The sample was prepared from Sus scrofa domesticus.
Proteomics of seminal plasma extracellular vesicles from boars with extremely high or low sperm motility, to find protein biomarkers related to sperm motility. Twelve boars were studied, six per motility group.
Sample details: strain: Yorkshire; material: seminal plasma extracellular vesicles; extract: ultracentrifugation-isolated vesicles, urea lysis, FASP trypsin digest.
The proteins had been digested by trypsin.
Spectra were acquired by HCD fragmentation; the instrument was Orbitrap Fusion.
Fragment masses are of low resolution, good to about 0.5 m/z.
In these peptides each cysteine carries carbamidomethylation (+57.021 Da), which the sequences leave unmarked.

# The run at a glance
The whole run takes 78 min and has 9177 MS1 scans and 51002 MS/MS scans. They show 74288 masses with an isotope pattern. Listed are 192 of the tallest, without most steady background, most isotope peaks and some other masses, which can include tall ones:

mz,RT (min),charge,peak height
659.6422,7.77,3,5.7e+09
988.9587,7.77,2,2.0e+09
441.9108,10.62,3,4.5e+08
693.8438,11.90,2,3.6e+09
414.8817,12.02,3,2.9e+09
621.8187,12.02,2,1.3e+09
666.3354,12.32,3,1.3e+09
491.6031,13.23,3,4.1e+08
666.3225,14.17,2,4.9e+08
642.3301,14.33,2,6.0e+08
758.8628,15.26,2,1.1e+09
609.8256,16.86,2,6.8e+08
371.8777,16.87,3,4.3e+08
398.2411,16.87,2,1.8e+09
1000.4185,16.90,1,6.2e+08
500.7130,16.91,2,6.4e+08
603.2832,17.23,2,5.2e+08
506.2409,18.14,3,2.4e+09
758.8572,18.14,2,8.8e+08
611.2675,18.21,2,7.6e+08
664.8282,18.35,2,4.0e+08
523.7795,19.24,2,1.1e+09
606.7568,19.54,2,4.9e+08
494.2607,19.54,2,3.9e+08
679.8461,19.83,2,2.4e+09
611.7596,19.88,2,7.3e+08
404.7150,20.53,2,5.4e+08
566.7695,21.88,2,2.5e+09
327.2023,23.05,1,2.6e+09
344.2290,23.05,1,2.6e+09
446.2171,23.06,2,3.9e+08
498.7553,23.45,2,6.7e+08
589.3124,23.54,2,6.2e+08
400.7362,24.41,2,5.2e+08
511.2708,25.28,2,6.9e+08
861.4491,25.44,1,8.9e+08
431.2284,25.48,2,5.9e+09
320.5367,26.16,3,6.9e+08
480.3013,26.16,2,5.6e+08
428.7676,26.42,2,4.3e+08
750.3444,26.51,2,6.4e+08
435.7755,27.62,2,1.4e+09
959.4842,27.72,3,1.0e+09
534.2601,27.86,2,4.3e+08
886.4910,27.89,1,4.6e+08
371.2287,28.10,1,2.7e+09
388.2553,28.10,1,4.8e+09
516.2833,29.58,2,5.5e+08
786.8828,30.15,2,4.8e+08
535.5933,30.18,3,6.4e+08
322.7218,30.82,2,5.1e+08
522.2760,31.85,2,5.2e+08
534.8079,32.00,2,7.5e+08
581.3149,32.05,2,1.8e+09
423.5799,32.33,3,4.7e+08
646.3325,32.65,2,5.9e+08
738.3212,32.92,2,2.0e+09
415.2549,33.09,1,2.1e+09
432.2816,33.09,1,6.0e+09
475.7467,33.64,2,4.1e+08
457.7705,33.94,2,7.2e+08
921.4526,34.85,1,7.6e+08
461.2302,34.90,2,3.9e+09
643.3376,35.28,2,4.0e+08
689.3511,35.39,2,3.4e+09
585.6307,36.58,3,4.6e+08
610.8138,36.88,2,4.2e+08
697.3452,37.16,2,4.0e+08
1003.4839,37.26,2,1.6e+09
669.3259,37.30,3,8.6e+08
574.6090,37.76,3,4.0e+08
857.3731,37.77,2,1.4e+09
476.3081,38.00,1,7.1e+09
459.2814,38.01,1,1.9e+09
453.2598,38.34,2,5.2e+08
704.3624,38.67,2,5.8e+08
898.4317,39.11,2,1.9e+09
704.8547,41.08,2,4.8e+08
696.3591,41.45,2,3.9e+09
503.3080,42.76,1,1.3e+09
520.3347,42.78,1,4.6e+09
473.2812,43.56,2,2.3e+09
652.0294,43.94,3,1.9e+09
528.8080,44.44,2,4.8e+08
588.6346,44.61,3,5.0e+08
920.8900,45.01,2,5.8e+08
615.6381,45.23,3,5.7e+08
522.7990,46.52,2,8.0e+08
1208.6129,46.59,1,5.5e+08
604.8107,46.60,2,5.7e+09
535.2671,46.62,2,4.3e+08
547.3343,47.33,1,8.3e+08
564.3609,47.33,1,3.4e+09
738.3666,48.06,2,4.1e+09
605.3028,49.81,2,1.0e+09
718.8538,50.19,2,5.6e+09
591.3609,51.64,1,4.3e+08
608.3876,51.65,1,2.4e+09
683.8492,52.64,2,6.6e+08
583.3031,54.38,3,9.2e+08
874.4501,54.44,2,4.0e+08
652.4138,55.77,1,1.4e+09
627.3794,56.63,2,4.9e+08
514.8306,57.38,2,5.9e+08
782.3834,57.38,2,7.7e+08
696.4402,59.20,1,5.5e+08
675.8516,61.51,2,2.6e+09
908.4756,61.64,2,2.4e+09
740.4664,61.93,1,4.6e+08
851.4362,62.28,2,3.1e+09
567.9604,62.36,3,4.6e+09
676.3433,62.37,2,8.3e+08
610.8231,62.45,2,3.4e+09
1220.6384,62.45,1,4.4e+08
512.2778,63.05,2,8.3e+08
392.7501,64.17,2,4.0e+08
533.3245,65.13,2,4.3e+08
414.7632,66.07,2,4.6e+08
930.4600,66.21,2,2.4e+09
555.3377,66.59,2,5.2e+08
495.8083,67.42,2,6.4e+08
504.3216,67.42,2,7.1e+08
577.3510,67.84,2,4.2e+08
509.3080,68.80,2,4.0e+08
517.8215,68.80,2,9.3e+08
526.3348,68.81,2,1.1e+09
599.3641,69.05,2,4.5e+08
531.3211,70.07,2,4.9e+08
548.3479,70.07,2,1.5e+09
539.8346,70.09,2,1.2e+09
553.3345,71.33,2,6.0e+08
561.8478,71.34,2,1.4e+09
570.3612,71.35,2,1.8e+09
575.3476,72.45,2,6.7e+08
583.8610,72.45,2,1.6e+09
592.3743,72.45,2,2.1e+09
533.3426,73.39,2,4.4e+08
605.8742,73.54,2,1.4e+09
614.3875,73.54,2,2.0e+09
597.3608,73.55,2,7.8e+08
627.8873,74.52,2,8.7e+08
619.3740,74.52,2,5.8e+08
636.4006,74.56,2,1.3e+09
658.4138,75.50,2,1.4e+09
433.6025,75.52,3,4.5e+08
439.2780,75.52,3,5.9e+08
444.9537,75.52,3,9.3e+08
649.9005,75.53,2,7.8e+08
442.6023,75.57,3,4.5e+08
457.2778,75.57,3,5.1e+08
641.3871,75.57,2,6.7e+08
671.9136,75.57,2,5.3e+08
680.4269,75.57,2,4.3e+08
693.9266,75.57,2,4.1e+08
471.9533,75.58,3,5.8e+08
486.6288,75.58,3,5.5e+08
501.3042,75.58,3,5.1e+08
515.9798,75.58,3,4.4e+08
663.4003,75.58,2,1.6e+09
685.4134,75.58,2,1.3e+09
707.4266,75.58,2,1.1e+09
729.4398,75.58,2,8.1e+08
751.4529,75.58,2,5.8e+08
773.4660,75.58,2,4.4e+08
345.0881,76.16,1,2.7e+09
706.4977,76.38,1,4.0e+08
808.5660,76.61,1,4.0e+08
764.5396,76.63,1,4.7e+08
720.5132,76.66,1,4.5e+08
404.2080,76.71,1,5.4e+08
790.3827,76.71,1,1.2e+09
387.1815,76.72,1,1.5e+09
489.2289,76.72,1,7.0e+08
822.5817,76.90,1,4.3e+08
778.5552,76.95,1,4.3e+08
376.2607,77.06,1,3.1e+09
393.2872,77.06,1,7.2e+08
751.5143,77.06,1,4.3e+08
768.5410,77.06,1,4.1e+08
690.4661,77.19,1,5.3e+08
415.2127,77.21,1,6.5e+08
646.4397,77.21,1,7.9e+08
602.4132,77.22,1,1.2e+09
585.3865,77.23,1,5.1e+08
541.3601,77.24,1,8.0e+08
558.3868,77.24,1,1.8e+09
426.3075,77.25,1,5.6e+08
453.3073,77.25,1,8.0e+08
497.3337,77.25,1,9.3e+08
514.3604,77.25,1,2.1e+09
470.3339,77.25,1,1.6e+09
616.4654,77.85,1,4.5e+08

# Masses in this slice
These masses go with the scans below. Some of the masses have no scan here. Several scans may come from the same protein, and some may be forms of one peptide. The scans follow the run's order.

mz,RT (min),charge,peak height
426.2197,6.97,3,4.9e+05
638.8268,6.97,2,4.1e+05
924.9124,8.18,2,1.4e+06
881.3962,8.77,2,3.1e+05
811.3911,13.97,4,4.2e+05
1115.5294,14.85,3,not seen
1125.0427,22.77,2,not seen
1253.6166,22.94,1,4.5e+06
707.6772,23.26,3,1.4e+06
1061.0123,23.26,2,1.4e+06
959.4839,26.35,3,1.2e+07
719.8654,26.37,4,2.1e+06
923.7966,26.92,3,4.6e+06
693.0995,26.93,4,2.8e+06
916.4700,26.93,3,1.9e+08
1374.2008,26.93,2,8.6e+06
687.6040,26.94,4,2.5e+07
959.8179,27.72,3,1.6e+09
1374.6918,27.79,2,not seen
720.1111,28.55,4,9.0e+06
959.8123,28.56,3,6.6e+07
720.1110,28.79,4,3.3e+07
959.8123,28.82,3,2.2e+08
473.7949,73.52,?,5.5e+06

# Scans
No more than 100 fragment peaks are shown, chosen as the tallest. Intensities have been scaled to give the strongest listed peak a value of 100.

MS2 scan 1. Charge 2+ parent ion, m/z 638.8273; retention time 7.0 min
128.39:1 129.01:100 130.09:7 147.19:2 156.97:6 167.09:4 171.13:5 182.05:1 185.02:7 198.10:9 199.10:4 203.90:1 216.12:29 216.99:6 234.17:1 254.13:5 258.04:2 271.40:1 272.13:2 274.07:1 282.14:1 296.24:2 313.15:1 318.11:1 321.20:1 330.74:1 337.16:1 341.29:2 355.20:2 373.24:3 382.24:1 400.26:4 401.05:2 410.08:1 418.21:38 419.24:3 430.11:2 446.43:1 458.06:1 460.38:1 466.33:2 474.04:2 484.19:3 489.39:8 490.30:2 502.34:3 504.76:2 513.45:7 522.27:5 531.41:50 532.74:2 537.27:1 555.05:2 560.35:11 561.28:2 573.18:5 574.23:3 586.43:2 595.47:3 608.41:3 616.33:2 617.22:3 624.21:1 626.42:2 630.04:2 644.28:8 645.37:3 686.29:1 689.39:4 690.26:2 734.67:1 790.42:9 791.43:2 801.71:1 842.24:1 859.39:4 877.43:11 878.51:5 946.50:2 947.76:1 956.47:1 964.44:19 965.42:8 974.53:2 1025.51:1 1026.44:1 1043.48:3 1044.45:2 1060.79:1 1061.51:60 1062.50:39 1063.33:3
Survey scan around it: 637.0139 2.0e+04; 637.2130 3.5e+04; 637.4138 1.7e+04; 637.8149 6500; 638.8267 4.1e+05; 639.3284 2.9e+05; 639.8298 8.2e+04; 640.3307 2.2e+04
Sequences that fit:
1) SKPSSTEAAPSSK, probability 99%
Annotation:
y1-H2O+: 129.01
y1+: 147.19
b2-H2O+: 198.10
b2+: 216.12
y4+: 418.21
y4+ iso1: 419.24
y5+: 489.39
y5+ iso1: 490.30
y11++: 531.41
y6+: 560.35
y6+ iso1: 561.28
y12++: 595.47
y8+: 790.42
y8+ iso1: 791.43
y9+: 877.43
y9+ iso1: 878.51
y10-H2O+: 946.50
y10+: 964.44
y10+ iso1: 965.42
y11+: 1061.51
y11+ iso1: 1062.50

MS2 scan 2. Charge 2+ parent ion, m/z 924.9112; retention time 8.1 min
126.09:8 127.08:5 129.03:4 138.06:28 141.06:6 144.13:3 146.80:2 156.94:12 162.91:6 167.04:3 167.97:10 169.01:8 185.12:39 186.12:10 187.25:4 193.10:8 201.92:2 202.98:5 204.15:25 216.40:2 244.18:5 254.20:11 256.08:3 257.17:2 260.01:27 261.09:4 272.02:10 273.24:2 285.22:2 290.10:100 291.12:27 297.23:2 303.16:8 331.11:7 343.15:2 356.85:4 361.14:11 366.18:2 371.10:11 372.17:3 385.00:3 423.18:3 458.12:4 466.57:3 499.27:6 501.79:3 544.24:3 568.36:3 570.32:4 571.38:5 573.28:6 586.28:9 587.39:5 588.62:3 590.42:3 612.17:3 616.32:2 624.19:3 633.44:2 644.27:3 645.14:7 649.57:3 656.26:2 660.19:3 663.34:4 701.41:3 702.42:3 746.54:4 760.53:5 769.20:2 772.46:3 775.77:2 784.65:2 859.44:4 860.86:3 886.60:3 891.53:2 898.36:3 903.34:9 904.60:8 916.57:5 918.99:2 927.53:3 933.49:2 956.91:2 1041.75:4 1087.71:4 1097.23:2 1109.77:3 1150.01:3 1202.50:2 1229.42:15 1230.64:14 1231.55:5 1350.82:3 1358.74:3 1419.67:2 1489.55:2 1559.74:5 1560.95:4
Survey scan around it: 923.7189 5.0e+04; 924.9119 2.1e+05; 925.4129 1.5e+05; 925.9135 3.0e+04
Sequences that fit:
1) SDGAPASDSKPSSTEAAPSS, probability 99%
Annotation:
b2-H2O+: 185.12
y2+: 193.10
b2+: 202.98
b3+: 260.01
y3-H2O+: 272.02
y3+: 290.10
a4+: 303.16
b4+: 331.11
y4-H2O+: 343.15
y4+: 361.14
b6+: 499.27
b7+: 586.28
y7-H2O+: 644.27
b10-H2O+: 898.36
y10+: 933.49
b17+: 1559.74

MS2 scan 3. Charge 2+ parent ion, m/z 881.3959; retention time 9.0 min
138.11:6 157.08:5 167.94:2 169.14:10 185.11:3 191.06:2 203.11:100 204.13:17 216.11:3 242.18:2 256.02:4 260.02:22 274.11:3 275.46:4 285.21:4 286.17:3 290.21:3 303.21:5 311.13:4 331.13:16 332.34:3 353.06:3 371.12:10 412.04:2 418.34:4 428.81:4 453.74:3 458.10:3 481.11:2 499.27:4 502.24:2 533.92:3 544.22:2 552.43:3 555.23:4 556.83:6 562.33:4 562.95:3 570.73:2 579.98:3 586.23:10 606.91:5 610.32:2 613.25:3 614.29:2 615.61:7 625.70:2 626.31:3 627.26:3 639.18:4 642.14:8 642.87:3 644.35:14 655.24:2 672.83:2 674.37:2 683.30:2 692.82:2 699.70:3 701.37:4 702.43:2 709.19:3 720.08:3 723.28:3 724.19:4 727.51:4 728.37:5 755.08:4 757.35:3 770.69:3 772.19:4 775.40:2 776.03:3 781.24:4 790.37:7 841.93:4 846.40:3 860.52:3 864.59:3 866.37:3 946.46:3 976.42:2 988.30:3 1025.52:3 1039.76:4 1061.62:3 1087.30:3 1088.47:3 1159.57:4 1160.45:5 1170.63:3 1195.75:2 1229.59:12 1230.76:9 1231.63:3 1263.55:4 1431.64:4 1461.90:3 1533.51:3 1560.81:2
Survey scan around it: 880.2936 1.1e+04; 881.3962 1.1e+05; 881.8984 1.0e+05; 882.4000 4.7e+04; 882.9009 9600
Against scan 2, the neutral mass is about 87.03 Da lighter. Recurring here: that scan's b3+, b4+, b6+ and b7+. Moved by the same mass: scan 2's y4+ to 274.11 (y3+ here), y10+ to 846.40 (y9+ here).
Sequences that fit:
1) SDGAPASDSKPSSTEAAPS, probability 99%
Annotation:
y2+ or b2+: 203.11
b3+: 260.02
y3+: 274.11
a4+: 303.21
b4+: 331.13
b6-H2O+: 481.11
b6+: 499.27
b7+: 586.23
y7-H2O+: 644.35
b8-H2O+: 683.30
b8+: 701.37
b8+ iso1: 702.43
y9+: 846.40
y13+: 1263.55
y15+: 1431.64

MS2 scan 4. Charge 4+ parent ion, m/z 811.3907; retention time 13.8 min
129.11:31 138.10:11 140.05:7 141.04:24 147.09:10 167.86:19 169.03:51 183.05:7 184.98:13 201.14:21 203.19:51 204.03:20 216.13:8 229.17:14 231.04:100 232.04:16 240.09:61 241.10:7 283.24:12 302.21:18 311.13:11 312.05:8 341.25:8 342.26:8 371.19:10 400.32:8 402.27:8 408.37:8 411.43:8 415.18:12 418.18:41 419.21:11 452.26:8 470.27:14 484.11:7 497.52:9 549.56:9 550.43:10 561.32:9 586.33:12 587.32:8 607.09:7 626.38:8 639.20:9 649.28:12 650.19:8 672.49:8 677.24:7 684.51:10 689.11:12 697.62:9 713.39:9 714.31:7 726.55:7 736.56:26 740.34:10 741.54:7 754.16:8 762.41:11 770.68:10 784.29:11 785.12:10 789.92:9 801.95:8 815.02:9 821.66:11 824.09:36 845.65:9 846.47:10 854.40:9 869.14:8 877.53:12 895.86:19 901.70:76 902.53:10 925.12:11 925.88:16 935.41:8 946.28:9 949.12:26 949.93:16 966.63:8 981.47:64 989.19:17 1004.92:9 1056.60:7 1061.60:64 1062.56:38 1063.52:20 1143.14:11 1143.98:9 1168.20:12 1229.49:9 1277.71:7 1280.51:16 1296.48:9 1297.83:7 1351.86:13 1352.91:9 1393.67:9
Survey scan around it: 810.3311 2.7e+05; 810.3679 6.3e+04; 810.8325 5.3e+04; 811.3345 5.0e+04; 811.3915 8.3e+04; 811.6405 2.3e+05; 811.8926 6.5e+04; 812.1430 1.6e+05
Against scan 1, the neutral mass is about 1965.89 Da heavier. Recurring here: that scan's y1+, y4+, y9+ and y11+.
Sequences that fit:
1) TEAPAAPAAQETKSDGAPASDSKPSSTEAAPSSK, probability 99%
Annotation:
y1-H2O+: 129.11
y1+: 147.09
a2+: 203.19
y2-H2O+: 216.13
b2+: 231.04
b3+: 302.21
y4-H2O+: 400.32
y4+: 418.18
y4+ iso1: 419.21
b5-H2O+: 452.26
b5+: 470.27
b14++: 677.24
b9-H2O+: 762.41
y17++: 824.09
y26+++: 845.65
y9+: 877.53
y28+++: 901.70
y30+++: 949.12
y31+++: 981.47
y21++: 989.19
y11+: 1061.60
y11+ iso1: 1062.56
y24++: 1168.20
b27++: 1277.71
y28++: 1351.86

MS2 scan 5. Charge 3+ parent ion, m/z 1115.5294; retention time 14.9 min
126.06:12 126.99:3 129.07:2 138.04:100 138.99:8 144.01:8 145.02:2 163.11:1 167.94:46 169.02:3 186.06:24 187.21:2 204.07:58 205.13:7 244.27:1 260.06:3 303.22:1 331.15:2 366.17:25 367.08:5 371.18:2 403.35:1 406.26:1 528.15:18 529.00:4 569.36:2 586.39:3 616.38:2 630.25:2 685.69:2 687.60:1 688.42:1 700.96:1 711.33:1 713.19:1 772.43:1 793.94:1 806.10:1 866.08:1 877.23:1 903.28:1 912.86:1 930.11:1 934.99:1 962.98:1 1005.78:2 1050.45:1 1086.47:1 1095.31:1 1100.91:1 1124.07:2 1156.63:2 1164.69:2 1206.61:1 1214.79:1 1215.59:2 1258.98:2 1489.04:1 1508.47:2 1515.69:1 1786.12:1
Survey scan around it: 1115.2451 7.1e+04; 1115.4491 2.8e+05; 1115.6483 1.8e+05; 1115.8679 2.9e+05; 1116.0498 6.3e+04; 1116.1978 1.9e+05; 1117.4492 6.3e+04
Compared with scan 2, this peptide measures about 1495.76 Da heavier. The peaks in common include that scan's b3+, b4+ and b7+.
Sequences that fit:
1) SDGAPASDSKPSSTEAAPSSKETPAATEAPSSTPK, probability 90%
Annotation:
b2-NH3+: 186.06
b3+: 260.06
b4+: 331.15
b7+: 586.39
y6+: 616.38
y31+++: 1005.78

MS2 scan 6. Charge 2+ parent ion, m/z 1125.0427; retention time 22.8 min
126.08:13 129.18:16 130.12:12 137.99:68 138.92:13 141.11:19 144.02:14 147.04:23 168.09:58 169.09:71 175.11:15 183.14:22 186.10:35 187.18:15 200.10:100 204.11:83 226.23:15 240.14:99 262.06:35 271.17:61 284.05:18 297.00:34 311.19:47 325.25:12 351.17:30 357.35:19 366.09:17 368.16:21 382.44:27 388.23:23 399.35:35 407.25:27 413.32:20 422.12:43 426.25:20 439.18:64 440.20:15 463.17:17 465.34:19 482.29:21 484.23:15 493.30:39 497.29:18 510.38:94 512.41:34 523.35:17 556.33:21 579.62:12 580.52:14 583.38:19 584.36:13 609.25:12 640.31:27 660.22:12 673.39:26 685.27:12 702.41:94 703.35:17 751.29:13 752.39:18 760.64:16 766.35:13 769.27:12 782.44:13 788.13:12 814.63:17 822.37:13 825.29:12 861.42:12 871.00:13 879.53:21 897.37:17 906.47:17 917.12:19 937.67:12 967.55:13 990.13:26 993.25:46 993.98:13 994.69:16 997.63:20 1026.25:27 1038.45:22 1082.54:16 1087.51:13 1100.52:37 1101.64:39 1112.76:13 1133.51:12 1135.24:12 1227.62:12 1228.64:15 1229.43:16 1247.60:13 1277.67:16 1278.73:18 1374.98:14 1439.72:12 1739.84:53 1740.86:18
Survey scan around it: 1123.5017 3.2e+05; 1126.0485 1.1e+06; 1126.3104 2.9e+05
Sequences that fit:
1) AQAPAAPADEVKPAETPAANSDQ, probability 99%
Annotation:
y1-H2O+: 129.18
y1+: 147.04
b2-NH3+: 183.14
b2+: 200.10
y2+: 262.06
b3+: 271.17
b4-NH3+: 351.17
b4+: 368.16
b5-NH3+: 422.12
b5+: 439.18
b5+ iso1: 440.20
y4+: 463.17
a6+: 482.29
b6-NH3+: 493.30
b6+: 510.38
y7-NH3+: 685.27
y7+: 702.41
y7+ iso1: 703.35
y20++: 990.13
b21++: 994.69
y11-H2O+: 1082.54
y11+: 1100.52
y12+: 1228.64
y14-NH3+: 1439.72
y17+: 1739.84
y17+ iso1: 1740.86

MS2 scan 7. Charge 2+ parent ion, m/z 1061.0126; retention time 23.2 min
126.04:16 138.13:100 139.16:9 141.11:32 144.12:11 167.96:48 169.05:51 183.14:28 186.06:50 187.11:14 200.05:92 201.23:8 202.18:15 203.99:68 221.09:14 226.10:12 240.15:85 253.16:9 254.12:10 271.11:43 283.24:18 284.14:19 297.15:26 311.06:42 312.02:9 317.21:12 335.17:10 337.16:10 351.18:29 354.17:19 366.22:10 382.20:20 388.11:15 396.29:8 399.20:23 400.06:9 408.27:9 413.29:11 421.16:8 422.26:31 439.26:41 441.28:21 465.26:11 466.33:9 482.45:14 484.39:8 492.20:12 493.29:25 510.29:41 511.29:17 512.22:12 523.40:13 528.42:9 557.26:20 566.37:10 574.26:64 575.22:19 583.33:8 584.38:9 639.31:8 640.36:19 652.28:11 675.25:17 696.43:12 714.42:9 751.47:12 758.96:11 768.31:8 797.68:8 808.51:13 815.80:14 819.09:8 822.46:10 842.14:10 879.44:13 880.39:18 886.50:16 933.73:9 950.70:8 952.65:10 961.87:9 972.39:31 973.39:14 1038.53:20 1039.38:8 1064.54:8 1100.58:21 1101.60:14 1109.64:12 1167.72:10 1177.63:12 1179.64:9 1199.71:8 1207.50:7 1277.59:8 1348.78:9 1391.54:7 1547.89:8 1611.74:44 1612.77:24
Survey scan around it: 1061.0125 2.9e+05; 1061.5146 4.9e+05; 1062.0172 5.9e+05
Compared with scan 6, the neutral mass is about 128.06 Da lighter. Shared peaks include that scan's b2+, b3+, b5+ and b6+. Shifted by that mass: that scan's y4+ to 335.17 (y3+ here), y7+ to 574.26 (y6+ here), y11+ to 972.39 (y10+ here), y12+ to 1100.58 (y11+ here), y17+ to 1611.74 (y16+ here).
Sequences that fit:
1) AQAPAAPADEVKPAETPAANSD, probability 99%
Annotation:
b2-NH3+: 183.14
b2+: 200.05
y2+: 221.09
b3-H2O+: 253.16
b3-NH3+: 254.12
b3+: 271.11
y3+: 335.17
b4-NH3+: 351.18
y4-H2O+: 388.11
b5-H2O+: 421.16
b5-NH3+: 422.26
b5+: 439.26
b6-H2O+: 492.20
b6-NH3+: 493.29
b6+: 510.29
b6+ iso1: 511.29
y6-NH3+: 557.26
y6+: 574.26
y6+ iso1: 575.22
y7+: 675.25
y17++: 842.14
y10+: 972.39
y10+ iso1: 973.39
y11+: 1100.58
y11+ iso1: 1101.60
y12+: 1199.71
b16+: 1547.89
y16+: 1611.74
y16+ iso1: 1612.77

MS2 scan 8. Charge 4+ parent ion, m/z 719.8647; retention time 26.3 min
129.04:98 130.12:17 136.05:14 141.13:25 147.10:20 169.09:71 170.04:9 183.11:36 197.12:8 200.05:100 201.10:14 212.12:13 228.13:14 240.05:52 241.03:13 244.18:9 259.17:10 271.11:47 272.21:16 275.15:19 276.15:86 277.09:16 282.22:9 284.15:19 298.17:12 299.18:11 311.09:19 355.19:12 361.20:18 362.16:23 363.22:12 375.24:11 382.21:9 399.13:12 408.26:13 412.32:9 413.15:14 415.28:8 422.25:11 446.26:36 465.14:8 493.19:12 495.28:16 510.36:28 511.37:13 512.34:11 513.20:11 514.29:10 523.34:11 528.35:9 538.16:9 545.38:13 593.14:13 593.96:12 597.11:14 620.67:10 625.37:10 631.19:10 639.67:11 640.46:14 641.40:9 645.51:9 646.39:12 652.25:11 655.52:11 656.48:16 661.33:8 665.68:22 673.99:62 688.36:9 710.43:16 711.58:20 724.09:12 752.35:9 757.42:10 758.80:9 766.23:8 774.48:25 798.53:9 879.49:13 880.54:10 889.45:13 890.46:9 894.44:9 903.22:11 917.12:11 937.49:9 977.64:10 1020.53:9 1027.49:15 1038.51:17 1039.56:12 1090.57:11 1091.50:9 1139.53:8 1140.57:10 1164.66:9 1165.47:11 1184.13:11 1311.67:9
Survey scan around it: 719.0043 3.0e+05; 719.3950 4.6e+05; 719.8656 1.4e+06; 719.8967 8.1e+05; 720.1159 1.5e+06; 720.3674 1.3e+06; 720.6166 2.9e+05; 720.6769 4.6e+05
Compared with scan 6, this peptide measures about 627.36 Da heavier. The peaks in common include scan 6's b2+, b3+ and b6+. Shifted by that mass: scan 6's y1+ to 774.48 (y7+ here), y2+ to 889.45 (y8+ here), y4+ to 1090.57 (y10+ here).
Sequences that fit:
1) AQAPAAPADEVKPAETPAANSDQTVAVKE, probability 99%
Annotation:
b2-NH3+: 183.11
b2+: 200.05
y2-NH3+: 259.17
b3+: 271.11
y2+: 276.15
y3+: 375.24
y4+: 446.26
b6-NH3+: 493.19
b6+: 510.36
b6+ iso1: 511.37
y5-NH3+: 528.35
y5+: 545.38
y6+: 646.39
b8-NH3+: 661.33
b15++: 724.09
y7-NH3+ or y22+++: 757.42
y7+: 774.48
y8+: 889.45
y8+ iso1: 890.46
a10+ or b19++: 894.44
y10+: 1090.57
y10+ iso1: 1091.50
y23++: 1184.13
y13-H2O+: 1311.67

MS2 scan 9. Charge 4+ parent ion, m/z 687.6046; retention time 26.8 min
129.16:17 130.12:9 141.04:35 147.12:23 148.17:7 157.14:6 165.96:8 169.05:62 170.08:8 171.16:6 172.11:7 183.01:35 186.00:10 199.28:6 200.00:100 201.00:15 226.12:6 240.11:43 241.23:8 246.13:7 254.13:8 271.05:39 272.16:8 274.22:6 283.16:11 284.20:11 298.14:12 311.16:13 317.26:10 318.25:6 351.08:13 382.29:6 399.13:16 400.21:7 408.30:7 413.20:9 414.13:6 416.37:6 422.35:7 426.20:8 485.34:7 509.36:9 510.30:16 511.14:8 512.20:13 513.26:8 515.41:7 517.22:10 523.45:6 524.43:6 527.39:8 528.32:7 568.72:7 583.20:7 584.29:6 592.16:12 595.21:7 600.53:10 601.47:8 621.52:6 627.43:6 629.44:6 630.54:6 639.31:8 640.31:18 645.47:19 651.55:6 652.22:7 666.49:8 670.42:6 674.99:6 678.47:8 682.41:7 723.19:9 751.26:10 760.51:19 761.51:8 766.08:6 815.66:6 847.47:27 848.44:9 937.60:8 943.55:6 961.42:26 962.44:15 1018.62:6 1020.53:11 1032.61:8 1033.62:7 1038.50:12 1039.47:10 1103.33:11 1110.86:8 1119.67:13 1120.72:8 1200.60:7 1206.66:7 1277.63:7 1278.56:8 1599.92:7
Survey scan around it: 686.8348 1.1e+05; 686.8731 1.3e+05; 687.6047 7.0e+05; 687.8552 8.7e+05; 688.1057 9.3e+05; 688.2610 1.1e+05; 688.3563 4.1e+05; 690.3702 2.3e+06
Compared with scan 8, this peptide measures about 129.04 Da lighter. Shared peaks include scan 8's b2+, b3+ and b6+. Moved by the same mass: that scan's y2+ to 147.12 (y1+ here), y3+ to 246.13 (y2+ here), y4+ to 317.26 (y3+ here), y5+ to 416.37 (y4+ here), y6+ to 517.22 (y5+ here).
Sequences that fit:
1) AQAPAAPADEVKPAETPAANSDQTVAVK, probability 99%
Annotation:
y1-H2O+: 129.16
y1+: 147.12
a2+: 172.11
b2-NH3+: 183.01
b2+: 200.00
y2+: 246.13
b3-NH3+: 254.13
b3+: 271.05
y3+: 317.26
b4-NH3+: 351.08
y4+: 416.37
b6+: 510.30
y5+: 517.22
y6-H2O+: 627.43
y6+: 645.47
b8+: 678.47
y15++: 751.26
y7+: 760.51
y7+ iso1: 761.51
y8+: 847.47
y8+ iso1: 848.44
y9-H2O+: 943.55
y9+: 961.42
y9+ iso1: 962.44
y10+: 1032.61
y11+: 1103.33
y22++: 1119.67
y12+: 1200.60

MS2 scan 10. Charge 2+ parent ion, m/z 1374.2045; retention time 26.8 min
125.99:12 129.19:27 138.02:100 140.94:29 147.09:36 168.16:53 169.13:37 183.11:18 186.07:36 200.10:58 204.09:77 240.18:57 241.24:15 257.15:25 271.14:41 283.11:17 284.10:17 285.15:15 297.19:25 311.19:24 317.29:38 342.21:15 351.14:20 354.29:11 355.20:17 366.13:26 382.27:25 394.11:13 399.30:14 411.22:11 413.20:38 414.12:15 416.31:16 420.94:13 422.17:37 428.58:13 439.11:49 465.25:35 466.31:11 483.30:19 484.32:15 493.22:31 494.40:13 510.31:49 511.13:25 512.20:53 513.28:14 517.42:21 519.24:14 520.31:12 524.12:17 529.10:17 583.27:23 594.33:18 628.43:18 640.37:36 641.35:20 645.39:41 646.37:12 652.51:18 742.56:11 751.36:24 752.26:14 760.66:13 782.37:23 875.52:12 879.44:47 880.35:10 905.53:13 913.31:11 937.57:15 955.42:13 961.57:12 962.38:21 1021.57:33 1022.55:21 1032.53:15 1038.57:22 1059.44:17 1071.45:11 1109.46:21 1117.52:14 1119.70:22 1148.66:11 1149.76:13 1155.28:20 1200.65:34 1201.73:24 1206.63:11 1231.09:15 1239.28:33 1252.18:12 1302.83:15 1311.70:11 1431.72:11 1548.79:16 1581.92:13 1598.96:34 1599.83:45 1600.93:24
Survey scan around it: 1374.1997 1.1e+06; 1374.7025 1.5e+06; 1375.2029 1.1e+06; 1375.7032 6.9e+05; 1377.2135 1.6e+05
Same neutral mass as scan 9, in a different charge state and at about the same time. Recurring here: scan 9's y4+, y5+, y6+, y9+, y10+, y12+, y15++ and y22++.
Sequences that fit:
1) AQAPAAPADEVKPAETPAANSDQTVAVK, probability 99%
Annotation:
y1-H2O+: 129.19
y1+: 147.09
b2-NH3+: 183.11
b2+: 200.10
b3+: 271.14
y3+: 317.29
b4-NH3+: 351.14
y4-NH3+: 399.30
a5+: 411.22
y4+: 416.31
b5-NH3+: 422.17
b5+: 439.11
b6-NH3+: 493.22
b6-NH3+ iso1: 494.40
b6+: 510.31
y5+: 517.42
y6+: 645.39
y6+ iso1: 646.37
y15++: 751.36
y9+: 961.57
b11+: 1021.57
b11+ iso1: 1022.55
y10+: 1032.53
y22++: 1119.70
y23++: 1155.28
y12+: 1200.65
y12+ iso1: 1201.73
y25++: 1239.28
y16+: 1598.96

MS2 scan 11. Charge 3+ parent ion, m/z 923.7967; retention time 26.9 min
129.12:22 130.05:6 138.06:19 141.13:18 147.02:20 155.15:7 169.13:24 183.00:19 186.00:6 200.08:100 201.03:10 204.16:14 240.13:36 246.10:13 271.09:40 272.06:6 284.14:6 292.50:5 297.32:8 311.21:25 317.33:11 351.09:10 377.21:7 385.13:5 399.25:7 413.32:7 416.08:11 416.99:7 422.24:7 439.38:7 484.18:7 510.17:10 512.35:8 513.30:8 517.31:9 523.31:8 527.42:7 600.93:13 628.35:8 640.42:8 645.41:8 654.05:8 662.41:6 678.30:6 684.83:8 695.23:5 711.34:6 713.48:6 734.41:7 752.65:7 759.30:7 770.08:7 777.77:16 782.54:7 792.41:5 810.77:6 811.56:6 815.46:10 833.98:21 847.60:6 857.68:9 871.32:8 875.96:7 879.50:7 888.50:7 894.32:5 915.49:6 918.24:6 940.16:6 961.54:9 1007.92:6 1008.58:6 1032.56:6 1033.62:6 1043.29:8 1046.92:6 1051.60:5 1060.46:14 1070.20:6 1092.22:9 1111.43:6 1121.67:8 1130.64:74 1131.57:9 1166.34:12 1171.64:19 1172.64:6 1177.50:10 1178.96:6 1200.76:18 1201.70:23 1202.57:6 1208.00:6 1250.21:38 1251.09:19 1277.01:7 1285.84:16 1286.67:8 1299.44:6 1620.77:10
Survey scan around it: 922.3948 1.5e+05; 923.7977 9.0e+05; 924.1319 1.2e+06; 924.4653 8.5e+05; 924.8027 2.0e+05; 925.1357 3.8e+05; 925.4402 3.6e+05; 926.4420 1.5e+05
Relative to scan 10, this peptide measures about 21.97 Da heavier. Recurring here: that scan's y1+, y3+, y4+, y5+, y6+, y9+, y10+ and y12+. Shifted by that mass, divided by the ion's charge: that scan's y22++ to 1130.64, y23++ to 1166.34, y25++ to 1250.21.
Sequences that fit:
1) AQAPAAPADEVKPAETPAANSDQTVAVK with a sodium ion in place of a proton (+21.982 Da); the site is not settled, probability 90%
Annotation:
y1-H2O+: 129.12
y1+: 147.02
b2-NH3+: 183.00
b2+: 200.08
y2+: 246.10
b3+: 271.09
y3+: 317.33
b4-NH3+: 351.09
y4-NH3+: 399.25
y4+: 416.08
b5-NH3+: 422.24
b5+: 439.38
b6+: 510.17
y5+: 517.31
y12++: 600.93
y6-NH3+: 628.35
y6+: 645.41
b8+: 678.30
y23+++: 777.77
b9+: 815.46
b17++ or y25+++: 833.98
y8+: 847.60
y26+++: 857.68
y9+: 961.54
y10+: 1032.56
y22++: 1130.64
y23++: 1166.34
b12+: 1171.64
b12+ iso1: 1172.64
b24++: 1177.50
y12+: 1200.76
y24++: 1201.70
y25++: 1250.21
y26++: 1285.84

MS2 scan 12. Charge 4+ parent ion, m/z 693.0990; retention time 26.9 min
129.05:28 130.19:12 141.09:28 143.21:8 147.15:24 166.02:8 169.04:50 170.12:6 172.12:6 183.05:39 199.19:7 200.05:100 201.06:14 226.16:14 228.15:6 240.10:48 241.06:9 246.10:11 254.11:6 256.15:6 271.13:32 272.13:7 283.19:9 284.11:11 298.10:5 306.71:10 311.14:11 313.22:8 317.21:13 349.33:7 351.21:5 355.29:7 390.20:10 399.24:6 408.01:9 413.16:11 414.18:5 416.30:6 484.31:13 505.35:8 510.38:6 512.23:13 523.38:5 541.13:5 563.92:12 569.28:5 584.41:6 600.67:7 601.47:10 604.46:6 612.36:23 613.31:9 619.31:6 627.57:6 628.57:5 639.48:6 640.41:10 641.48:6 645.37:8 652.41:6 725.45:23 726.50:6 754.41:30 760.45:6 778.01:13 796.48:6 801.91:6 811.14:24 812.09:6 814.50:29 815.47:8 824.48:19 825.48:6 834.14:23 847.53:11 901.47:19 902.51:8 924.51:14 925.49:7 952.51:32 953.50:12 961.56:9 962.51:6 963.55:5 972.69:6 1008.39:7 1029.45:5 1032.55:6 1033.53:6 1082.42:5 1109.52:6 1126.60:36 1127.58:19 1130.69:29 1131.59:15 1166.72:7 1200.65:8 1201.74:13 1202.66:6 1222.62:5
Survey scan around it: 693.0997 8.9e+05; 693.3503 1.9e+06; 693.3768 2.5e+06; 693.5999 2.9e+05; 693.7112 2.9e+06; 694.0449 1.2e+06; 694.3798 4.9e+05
Same neutral mass as scan 11, in a different charge state and at about the same time. A modification may sit on another residue here, which would move the fragments between the two sites. The peaks in common include scan 11's y6+, y8+, y9+, y10+, y12+, y22++, y23+++ and y24++.
Sequences that fit:
1) AQAPAAPADEVKPAETPAANSDQTVAVK, carrying a sodium ion in place of a proton (+21.982 Da) at an undetermined site, probability 90%
Annotation:
y1-H2O+: 129.05
y1+: 147.15
a2+: 172.12
b2-NH3+: 183.05
b2+: 200.05
y2-H2O+: 228.15
y2+: 246.10
b3-NH3+: 254.11
b3+: 271.13
y3+: 317.21
b4-NH3+: 351.21
y4-NH3+: 399.24
y4+: 416.30
b6+: 510.38
y6+: 645.37
y22+++: 754.41
y7+: 760.45
y23+++: 778.01
y16++: 811.14
b17++: 834.14
y8+: 847.53
y18++: 924.51
y9+: 961.56
y9+ iso1: 962.51
y10+: 1032.55
y22++: 1130.69
y12+: 1200.65
y24++: 1201.74

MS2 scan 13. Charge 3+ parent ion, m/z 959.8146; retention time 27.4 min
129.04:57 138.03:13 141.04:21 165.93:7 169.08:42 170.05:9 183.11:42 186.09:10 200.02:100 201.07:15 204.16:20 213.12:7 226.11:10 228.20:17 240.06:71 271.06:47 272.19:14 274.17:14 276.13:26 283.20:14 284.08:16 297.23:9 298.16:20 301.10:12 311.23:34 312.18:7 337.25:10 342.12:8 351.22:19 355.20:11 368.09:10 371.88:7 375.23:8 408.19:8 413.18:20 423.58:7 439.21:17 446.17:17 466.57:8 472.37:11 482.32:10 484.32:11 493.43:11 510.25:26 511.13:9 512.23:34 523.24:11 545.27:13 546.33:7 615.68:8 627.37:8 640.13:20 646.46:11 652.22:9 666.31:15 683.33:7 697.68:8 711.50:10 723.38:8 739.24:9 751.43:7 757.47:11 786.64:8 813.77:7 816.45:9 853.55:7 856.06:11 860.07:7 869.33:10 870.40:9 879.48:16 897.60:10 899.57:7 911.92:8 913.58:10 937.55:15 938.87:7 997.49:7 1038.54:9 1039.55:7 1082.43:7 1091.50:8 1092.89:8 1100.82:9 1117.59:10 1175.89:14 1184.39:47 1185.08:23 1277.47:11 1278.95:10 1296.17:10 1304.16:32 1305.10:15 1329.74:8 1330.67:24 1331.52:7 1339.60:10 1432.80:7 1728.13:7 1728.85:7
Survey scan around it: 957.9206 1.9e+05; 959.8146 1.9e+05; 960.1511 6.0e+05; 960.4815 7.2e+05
Against scan 8, this peptide measures about 0.99 Da heavier. Shared peaks include that scan's b3+, b6+, y2+, y3+, y4+, y5+, y6+ and y23++.
Sequences that fit:
1) AQAPAAPADEVKPAETPAAN[+0.9840]SDQTVAVKE, probability 85%
2) AQAPAAPADEVKPAETPAANSDQ[+0.9840]TVAVKE, probability 15%
Annotation (top candidate):
b2-NH3+: 183.11
b2+: 200.02
b3+: 271.06
y2+: 276.13
b4-NH3+: 351.22
b4+: 368.09
y3+: 375.23
b5+: 439.21
y4+: 446.17
b6+: 510.25
b6+ iso1: 511.13
y5+: 545.27
y6+: 646.46
y16++: 816.45
y17-H2O++: 856.06
y10+: 1091.50
y21++: 1100.82
y23++: 1184.39
y26++: 1304.16
y13+: 1330.67
y13+ iso1: 1331.52
y27++: 1339.60
y17+: 1728.85

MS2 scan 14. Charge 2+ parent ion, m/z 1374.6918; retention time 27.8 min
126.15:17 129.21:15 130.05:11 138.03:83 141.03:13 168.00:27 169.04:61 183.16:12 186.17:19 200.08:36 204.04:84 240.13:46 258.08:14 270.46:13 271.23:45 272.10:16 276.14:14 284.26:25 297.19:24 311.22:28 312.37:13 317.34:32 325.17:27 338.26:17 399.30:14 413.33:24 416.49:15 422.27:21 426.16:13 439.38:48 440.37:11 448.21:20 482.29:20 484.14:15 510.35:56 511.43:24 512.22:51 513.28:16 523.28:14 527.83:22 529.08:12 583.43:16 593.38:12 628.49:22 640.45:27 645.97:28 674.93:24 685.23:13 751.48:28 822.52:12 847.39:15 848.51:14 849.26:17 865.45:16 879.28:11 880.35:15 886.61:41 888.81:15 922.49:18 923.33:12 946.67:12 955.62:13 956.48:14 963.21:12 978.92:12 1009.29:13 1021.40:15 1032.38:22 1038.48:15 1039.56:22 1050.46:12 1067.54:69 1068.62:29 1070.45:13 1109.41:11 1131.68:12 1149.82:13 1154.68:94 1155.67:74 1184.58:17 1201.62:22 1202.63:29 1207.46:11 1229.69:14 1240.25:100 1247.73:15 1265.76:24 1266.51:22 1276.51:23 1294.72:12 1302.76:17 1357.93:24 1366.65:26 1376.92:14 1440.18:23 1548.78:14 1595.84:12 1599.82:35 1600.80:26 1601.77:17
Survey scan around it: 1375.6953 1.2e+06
Sequences that fit:
1) AQAPAAPADEVKPAETPAANSDQ[+0.9840]TVAVK, probability 50%
2) AQAPAAPADEVKPAETPAAN[+0.9840]SDQTVAVK, probability 45%
Annotation (top candidate):
y1-H2O+: 129.21
b2-NH3+: 183.16
b2+: 200.08
b3+: 271.23
y3+: 317.34
y4-NH3+: 399.30
y4+: 416.49
b5-NH3+: 422.27
b5+: 439.38
b5+ iso1: 440.37
a6+: 482.29
b6+: 510.35
b6+ iso1: 511.43
y6-H2O+: 628.49
y8+: 848.51
b10+: 922.49
b10+ iso1: 923.33
b12-H2O+: 1131.68
y12+: 1201.62
b13-NH3+: 1229.69
y13+: 1302.76
y16+: 1599.82
y16+ iso1: 1600.80

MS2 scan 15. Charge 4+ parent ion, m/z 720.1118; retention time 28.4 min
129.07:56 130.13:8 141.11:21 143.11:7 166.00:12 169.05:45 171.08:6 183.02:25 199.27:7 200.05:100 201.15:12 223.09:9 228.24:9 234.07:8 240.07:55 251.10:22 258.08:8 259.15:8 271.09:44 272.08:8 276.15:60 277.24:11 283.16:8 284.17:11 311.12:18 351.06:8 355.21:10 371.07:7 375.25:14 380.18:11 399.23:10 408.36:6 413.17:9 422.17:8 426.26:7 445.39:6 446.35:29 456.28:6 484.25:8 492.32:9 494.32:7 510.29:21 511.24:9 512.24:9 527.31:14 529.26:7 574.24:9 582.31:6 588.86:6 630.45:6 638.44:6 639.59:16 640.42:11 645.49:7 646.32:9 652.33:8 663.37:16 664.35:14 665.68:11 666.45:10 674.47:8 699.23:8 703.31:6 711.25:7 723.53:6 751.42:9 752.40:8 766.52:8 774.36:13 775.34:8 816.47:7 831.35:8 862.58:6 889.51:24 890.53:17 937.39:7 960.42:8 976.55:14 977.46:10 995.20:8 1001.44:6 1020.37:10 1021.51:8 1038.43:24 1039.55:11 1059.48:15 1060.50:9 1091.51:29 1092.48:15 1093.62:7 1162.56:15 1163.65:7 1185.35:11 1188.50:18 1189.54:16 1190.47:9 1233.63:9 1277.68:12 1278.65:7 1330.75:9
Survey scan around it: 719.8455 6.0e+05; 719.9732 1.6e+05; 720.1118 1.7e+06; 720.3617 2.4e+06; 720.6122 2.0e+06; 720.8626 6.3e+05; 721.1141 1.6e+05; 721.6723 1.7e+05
Same neutral mass as scan 13, at another charge. Recurring here: scan 13's b3+, b6+, y2+, y3+, y4+, y6+, y10+ and y16++.
Sequences that fit:
1) AQAPAAPADEVKPAETPAAN[+0.9840]SDQTVAVKE, probability 90%
2) AQAPAAPADEVKPAETPAANSDQ[+0.9840]TVAVKE, probability 5%
Annotation (top candidate):
b2+: 200.05
y2-H2O+: 258.08
y2-NH3+: 259.15
b3+: 271.09
y2+: 276.15
y3+: 375.25
b5-NH3+: 422.17
y8++: 445.39
y4+: 446.35
b6-H2O+: 492.32
b6+: 510.29
b6+ iso1: 511.24
y5-H2O+: 527.31
y6+: 646.32
y7+ or b16++: 774.36
y16++: 816.47
y8+: 889.51
y8+ iso1: 890.53
y9+: 976.55
y9+ iso1: 977.46
b21++: 995.20
b11+: 1021.51
y10+: 1091.51
y10+ iso1: 1092.48
y11+: 1162.56
y11+ iso1: 1163.65
y12+: 1233.63
y13+ or y27-H2O++: 1330.75

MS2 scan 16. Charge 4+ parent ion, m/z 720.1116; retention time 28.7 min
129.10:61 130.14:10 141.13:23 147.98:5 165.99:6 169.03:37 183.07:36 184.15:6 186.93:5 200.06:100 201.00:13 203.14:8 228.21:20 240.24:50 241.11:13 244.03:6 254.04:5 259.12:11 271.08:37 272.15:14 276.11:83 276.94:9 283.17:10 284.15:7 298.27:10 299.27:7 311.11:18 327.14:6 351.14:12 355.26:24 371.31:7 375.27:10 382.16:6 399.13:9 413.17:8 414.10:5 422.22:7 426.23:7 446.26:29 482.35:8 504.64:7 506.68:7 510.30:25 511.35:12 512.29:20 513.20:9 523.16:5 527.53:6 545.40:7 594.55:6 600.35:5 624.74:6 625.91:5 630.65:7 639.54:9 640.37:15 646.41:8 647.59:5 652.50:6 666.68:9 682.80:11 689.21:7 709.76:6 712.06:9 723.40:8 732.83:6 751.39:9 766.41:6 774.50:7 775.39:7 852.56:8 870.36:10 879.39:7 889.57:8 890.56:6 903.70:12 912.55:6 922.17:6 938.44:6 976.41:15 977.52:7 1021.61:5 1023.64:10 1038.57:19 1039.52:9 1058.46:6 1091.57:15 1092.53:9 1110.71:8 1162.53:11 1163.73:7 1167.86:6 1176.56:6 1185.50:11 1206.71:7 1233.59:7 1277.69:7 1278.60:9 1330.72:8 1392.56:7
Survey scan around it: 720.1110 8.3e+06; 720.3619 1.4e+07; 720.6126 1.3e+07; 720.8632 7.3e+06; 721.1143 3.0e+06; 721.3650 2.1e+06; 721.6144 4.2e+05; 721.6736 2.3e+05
Same precursor as scan 15 and at about the same time. Shared peaks include that scan's y3+, y4+, y6+, y8+, y9+, y10+, y11+ and y12+.
Sequences that fit:
1) AQAPAAPADEVKPAETPAAN[+0.9840]SDQTVAVKE, probability 90%
2) AQAPAAPADEVKPAETPAANSDQ[+0.9840]TVAVKE, probability 5%
Annotation (top candidate):
y1+: 147.98
b2-NH3+: 183.07
b2+: 200.06
b3-NH3+: 254.04
y2-NH3+: 259.12
b3+: 271.08
y2+: 276.11
b4-NH3+: 351.14
y3+: 375.27
b5-NH3+: 422.22
y4+: 446.26
b6+: 510.30
y5+: 545.40
y6+: 646.41
y8+: 889.57
y9+: 976.41
y9+ iso1: 977.52
b11+: 1021.61
y10+: 1091.57
y10+ iso1: 1092.53
y11+: 1162.53
y12+: 1233.59

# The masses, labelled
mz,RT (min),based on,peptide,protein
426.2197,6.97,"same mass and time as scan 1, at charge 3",SKPSSTEAAPSSK,BASP1
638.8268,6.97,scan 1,SKPSSTEAAPSSK,BASP1
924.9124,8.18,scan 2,SDGAPASDSKPSSTEAAPSS,BASP1
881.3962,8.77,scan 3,SDGAPASDSKPSSTEAAPS,BASP1
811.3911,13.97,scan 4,TEAPAAPAAQETKSDGAPASDSKPSSTEAAPSSK,BASP1
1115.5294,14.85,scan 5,SDGAPASDSKPSSTEAAPSSKETPAATEAPSSTPK,BASP1
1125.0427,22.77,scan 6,AQAPAAPADEVKPAETPAANSDQ,BASP1
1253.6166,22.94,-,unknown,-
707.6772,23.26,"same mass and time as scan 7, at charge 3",AQAPAAPADEVKPAETPAANSD,BASP1
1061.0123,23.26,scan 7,AQAPAAPADEVKPAETPAANSD,BASP1
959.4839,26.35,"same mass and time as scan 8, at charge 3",AQAPAAPADEVKPAETPAANSDQTVAVKE,BASP1
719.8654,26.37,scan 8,AQAPAAPADEVKPAETPAANSDQTVAVKE,BASP1
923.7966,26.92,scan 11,"AQAPAAPADEVKPAETPAANSDQTVAVK and a sodium ion in place of a proton (+21.982 Da), position not fixed by the fragments",BASP1
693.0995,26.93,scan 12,"AQAPAAPADEVKPAETPAANSDQTVAVK and a sodium ion in place of a proton (+21.982 Da), position not fixed by the fragments",BASP1
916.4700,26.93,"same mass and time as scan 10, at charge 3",AQAPAAPADEVKPAETPAANSDQTVAVK,BASP1
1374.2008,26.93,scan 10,AQAPAAPADEVKPAETPAANSDQTVAVK,BASP1
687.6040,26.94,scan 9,AQAPAAPADEVKPAETPAANSDQTVAVK,BASP1
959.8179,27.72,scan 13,AQAPAAPADEVKPAETPAAN[+0.9840]SDQTVAVKE (site uncertain),BASP1
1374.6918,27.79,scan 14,AQAPAAPADEVKPAETPAANSDQ[+0.9840]TVAVK (site uncertain),BASP1
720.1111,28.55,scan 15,AQAPAAPADEVKPAETPAAN[+0.9840]SDQTVAVKE (site uncertain),BASP1
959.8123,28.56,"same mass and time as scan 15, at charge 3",AQAPAAPADEVKPAETPAAN[+0.9840]SDQTVAVKE (site uncertain),BASP1
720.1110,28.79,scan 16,AQAPAAPADEVKPAETPAAN[+0.9840]SDQTVAVKE (site uncertain),BASP1
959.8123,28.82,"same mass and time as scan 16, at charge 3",AQAPAAPADEVKPAETPAAN[+0.9840]SDQTVAVKE (site uncertain),BASP1
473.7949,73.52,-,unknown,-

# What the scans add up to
- Scans 1, 2, 3, 4, 5, 6, 7, 8, 9, 10, 11, 12, 13, 14, 15 and 16: 9 peptides of Brain abundant membrane attached signal protein 1 (BASP1, A0A8D0PSH7). These scans cover residues 152-228 of its 228 residues.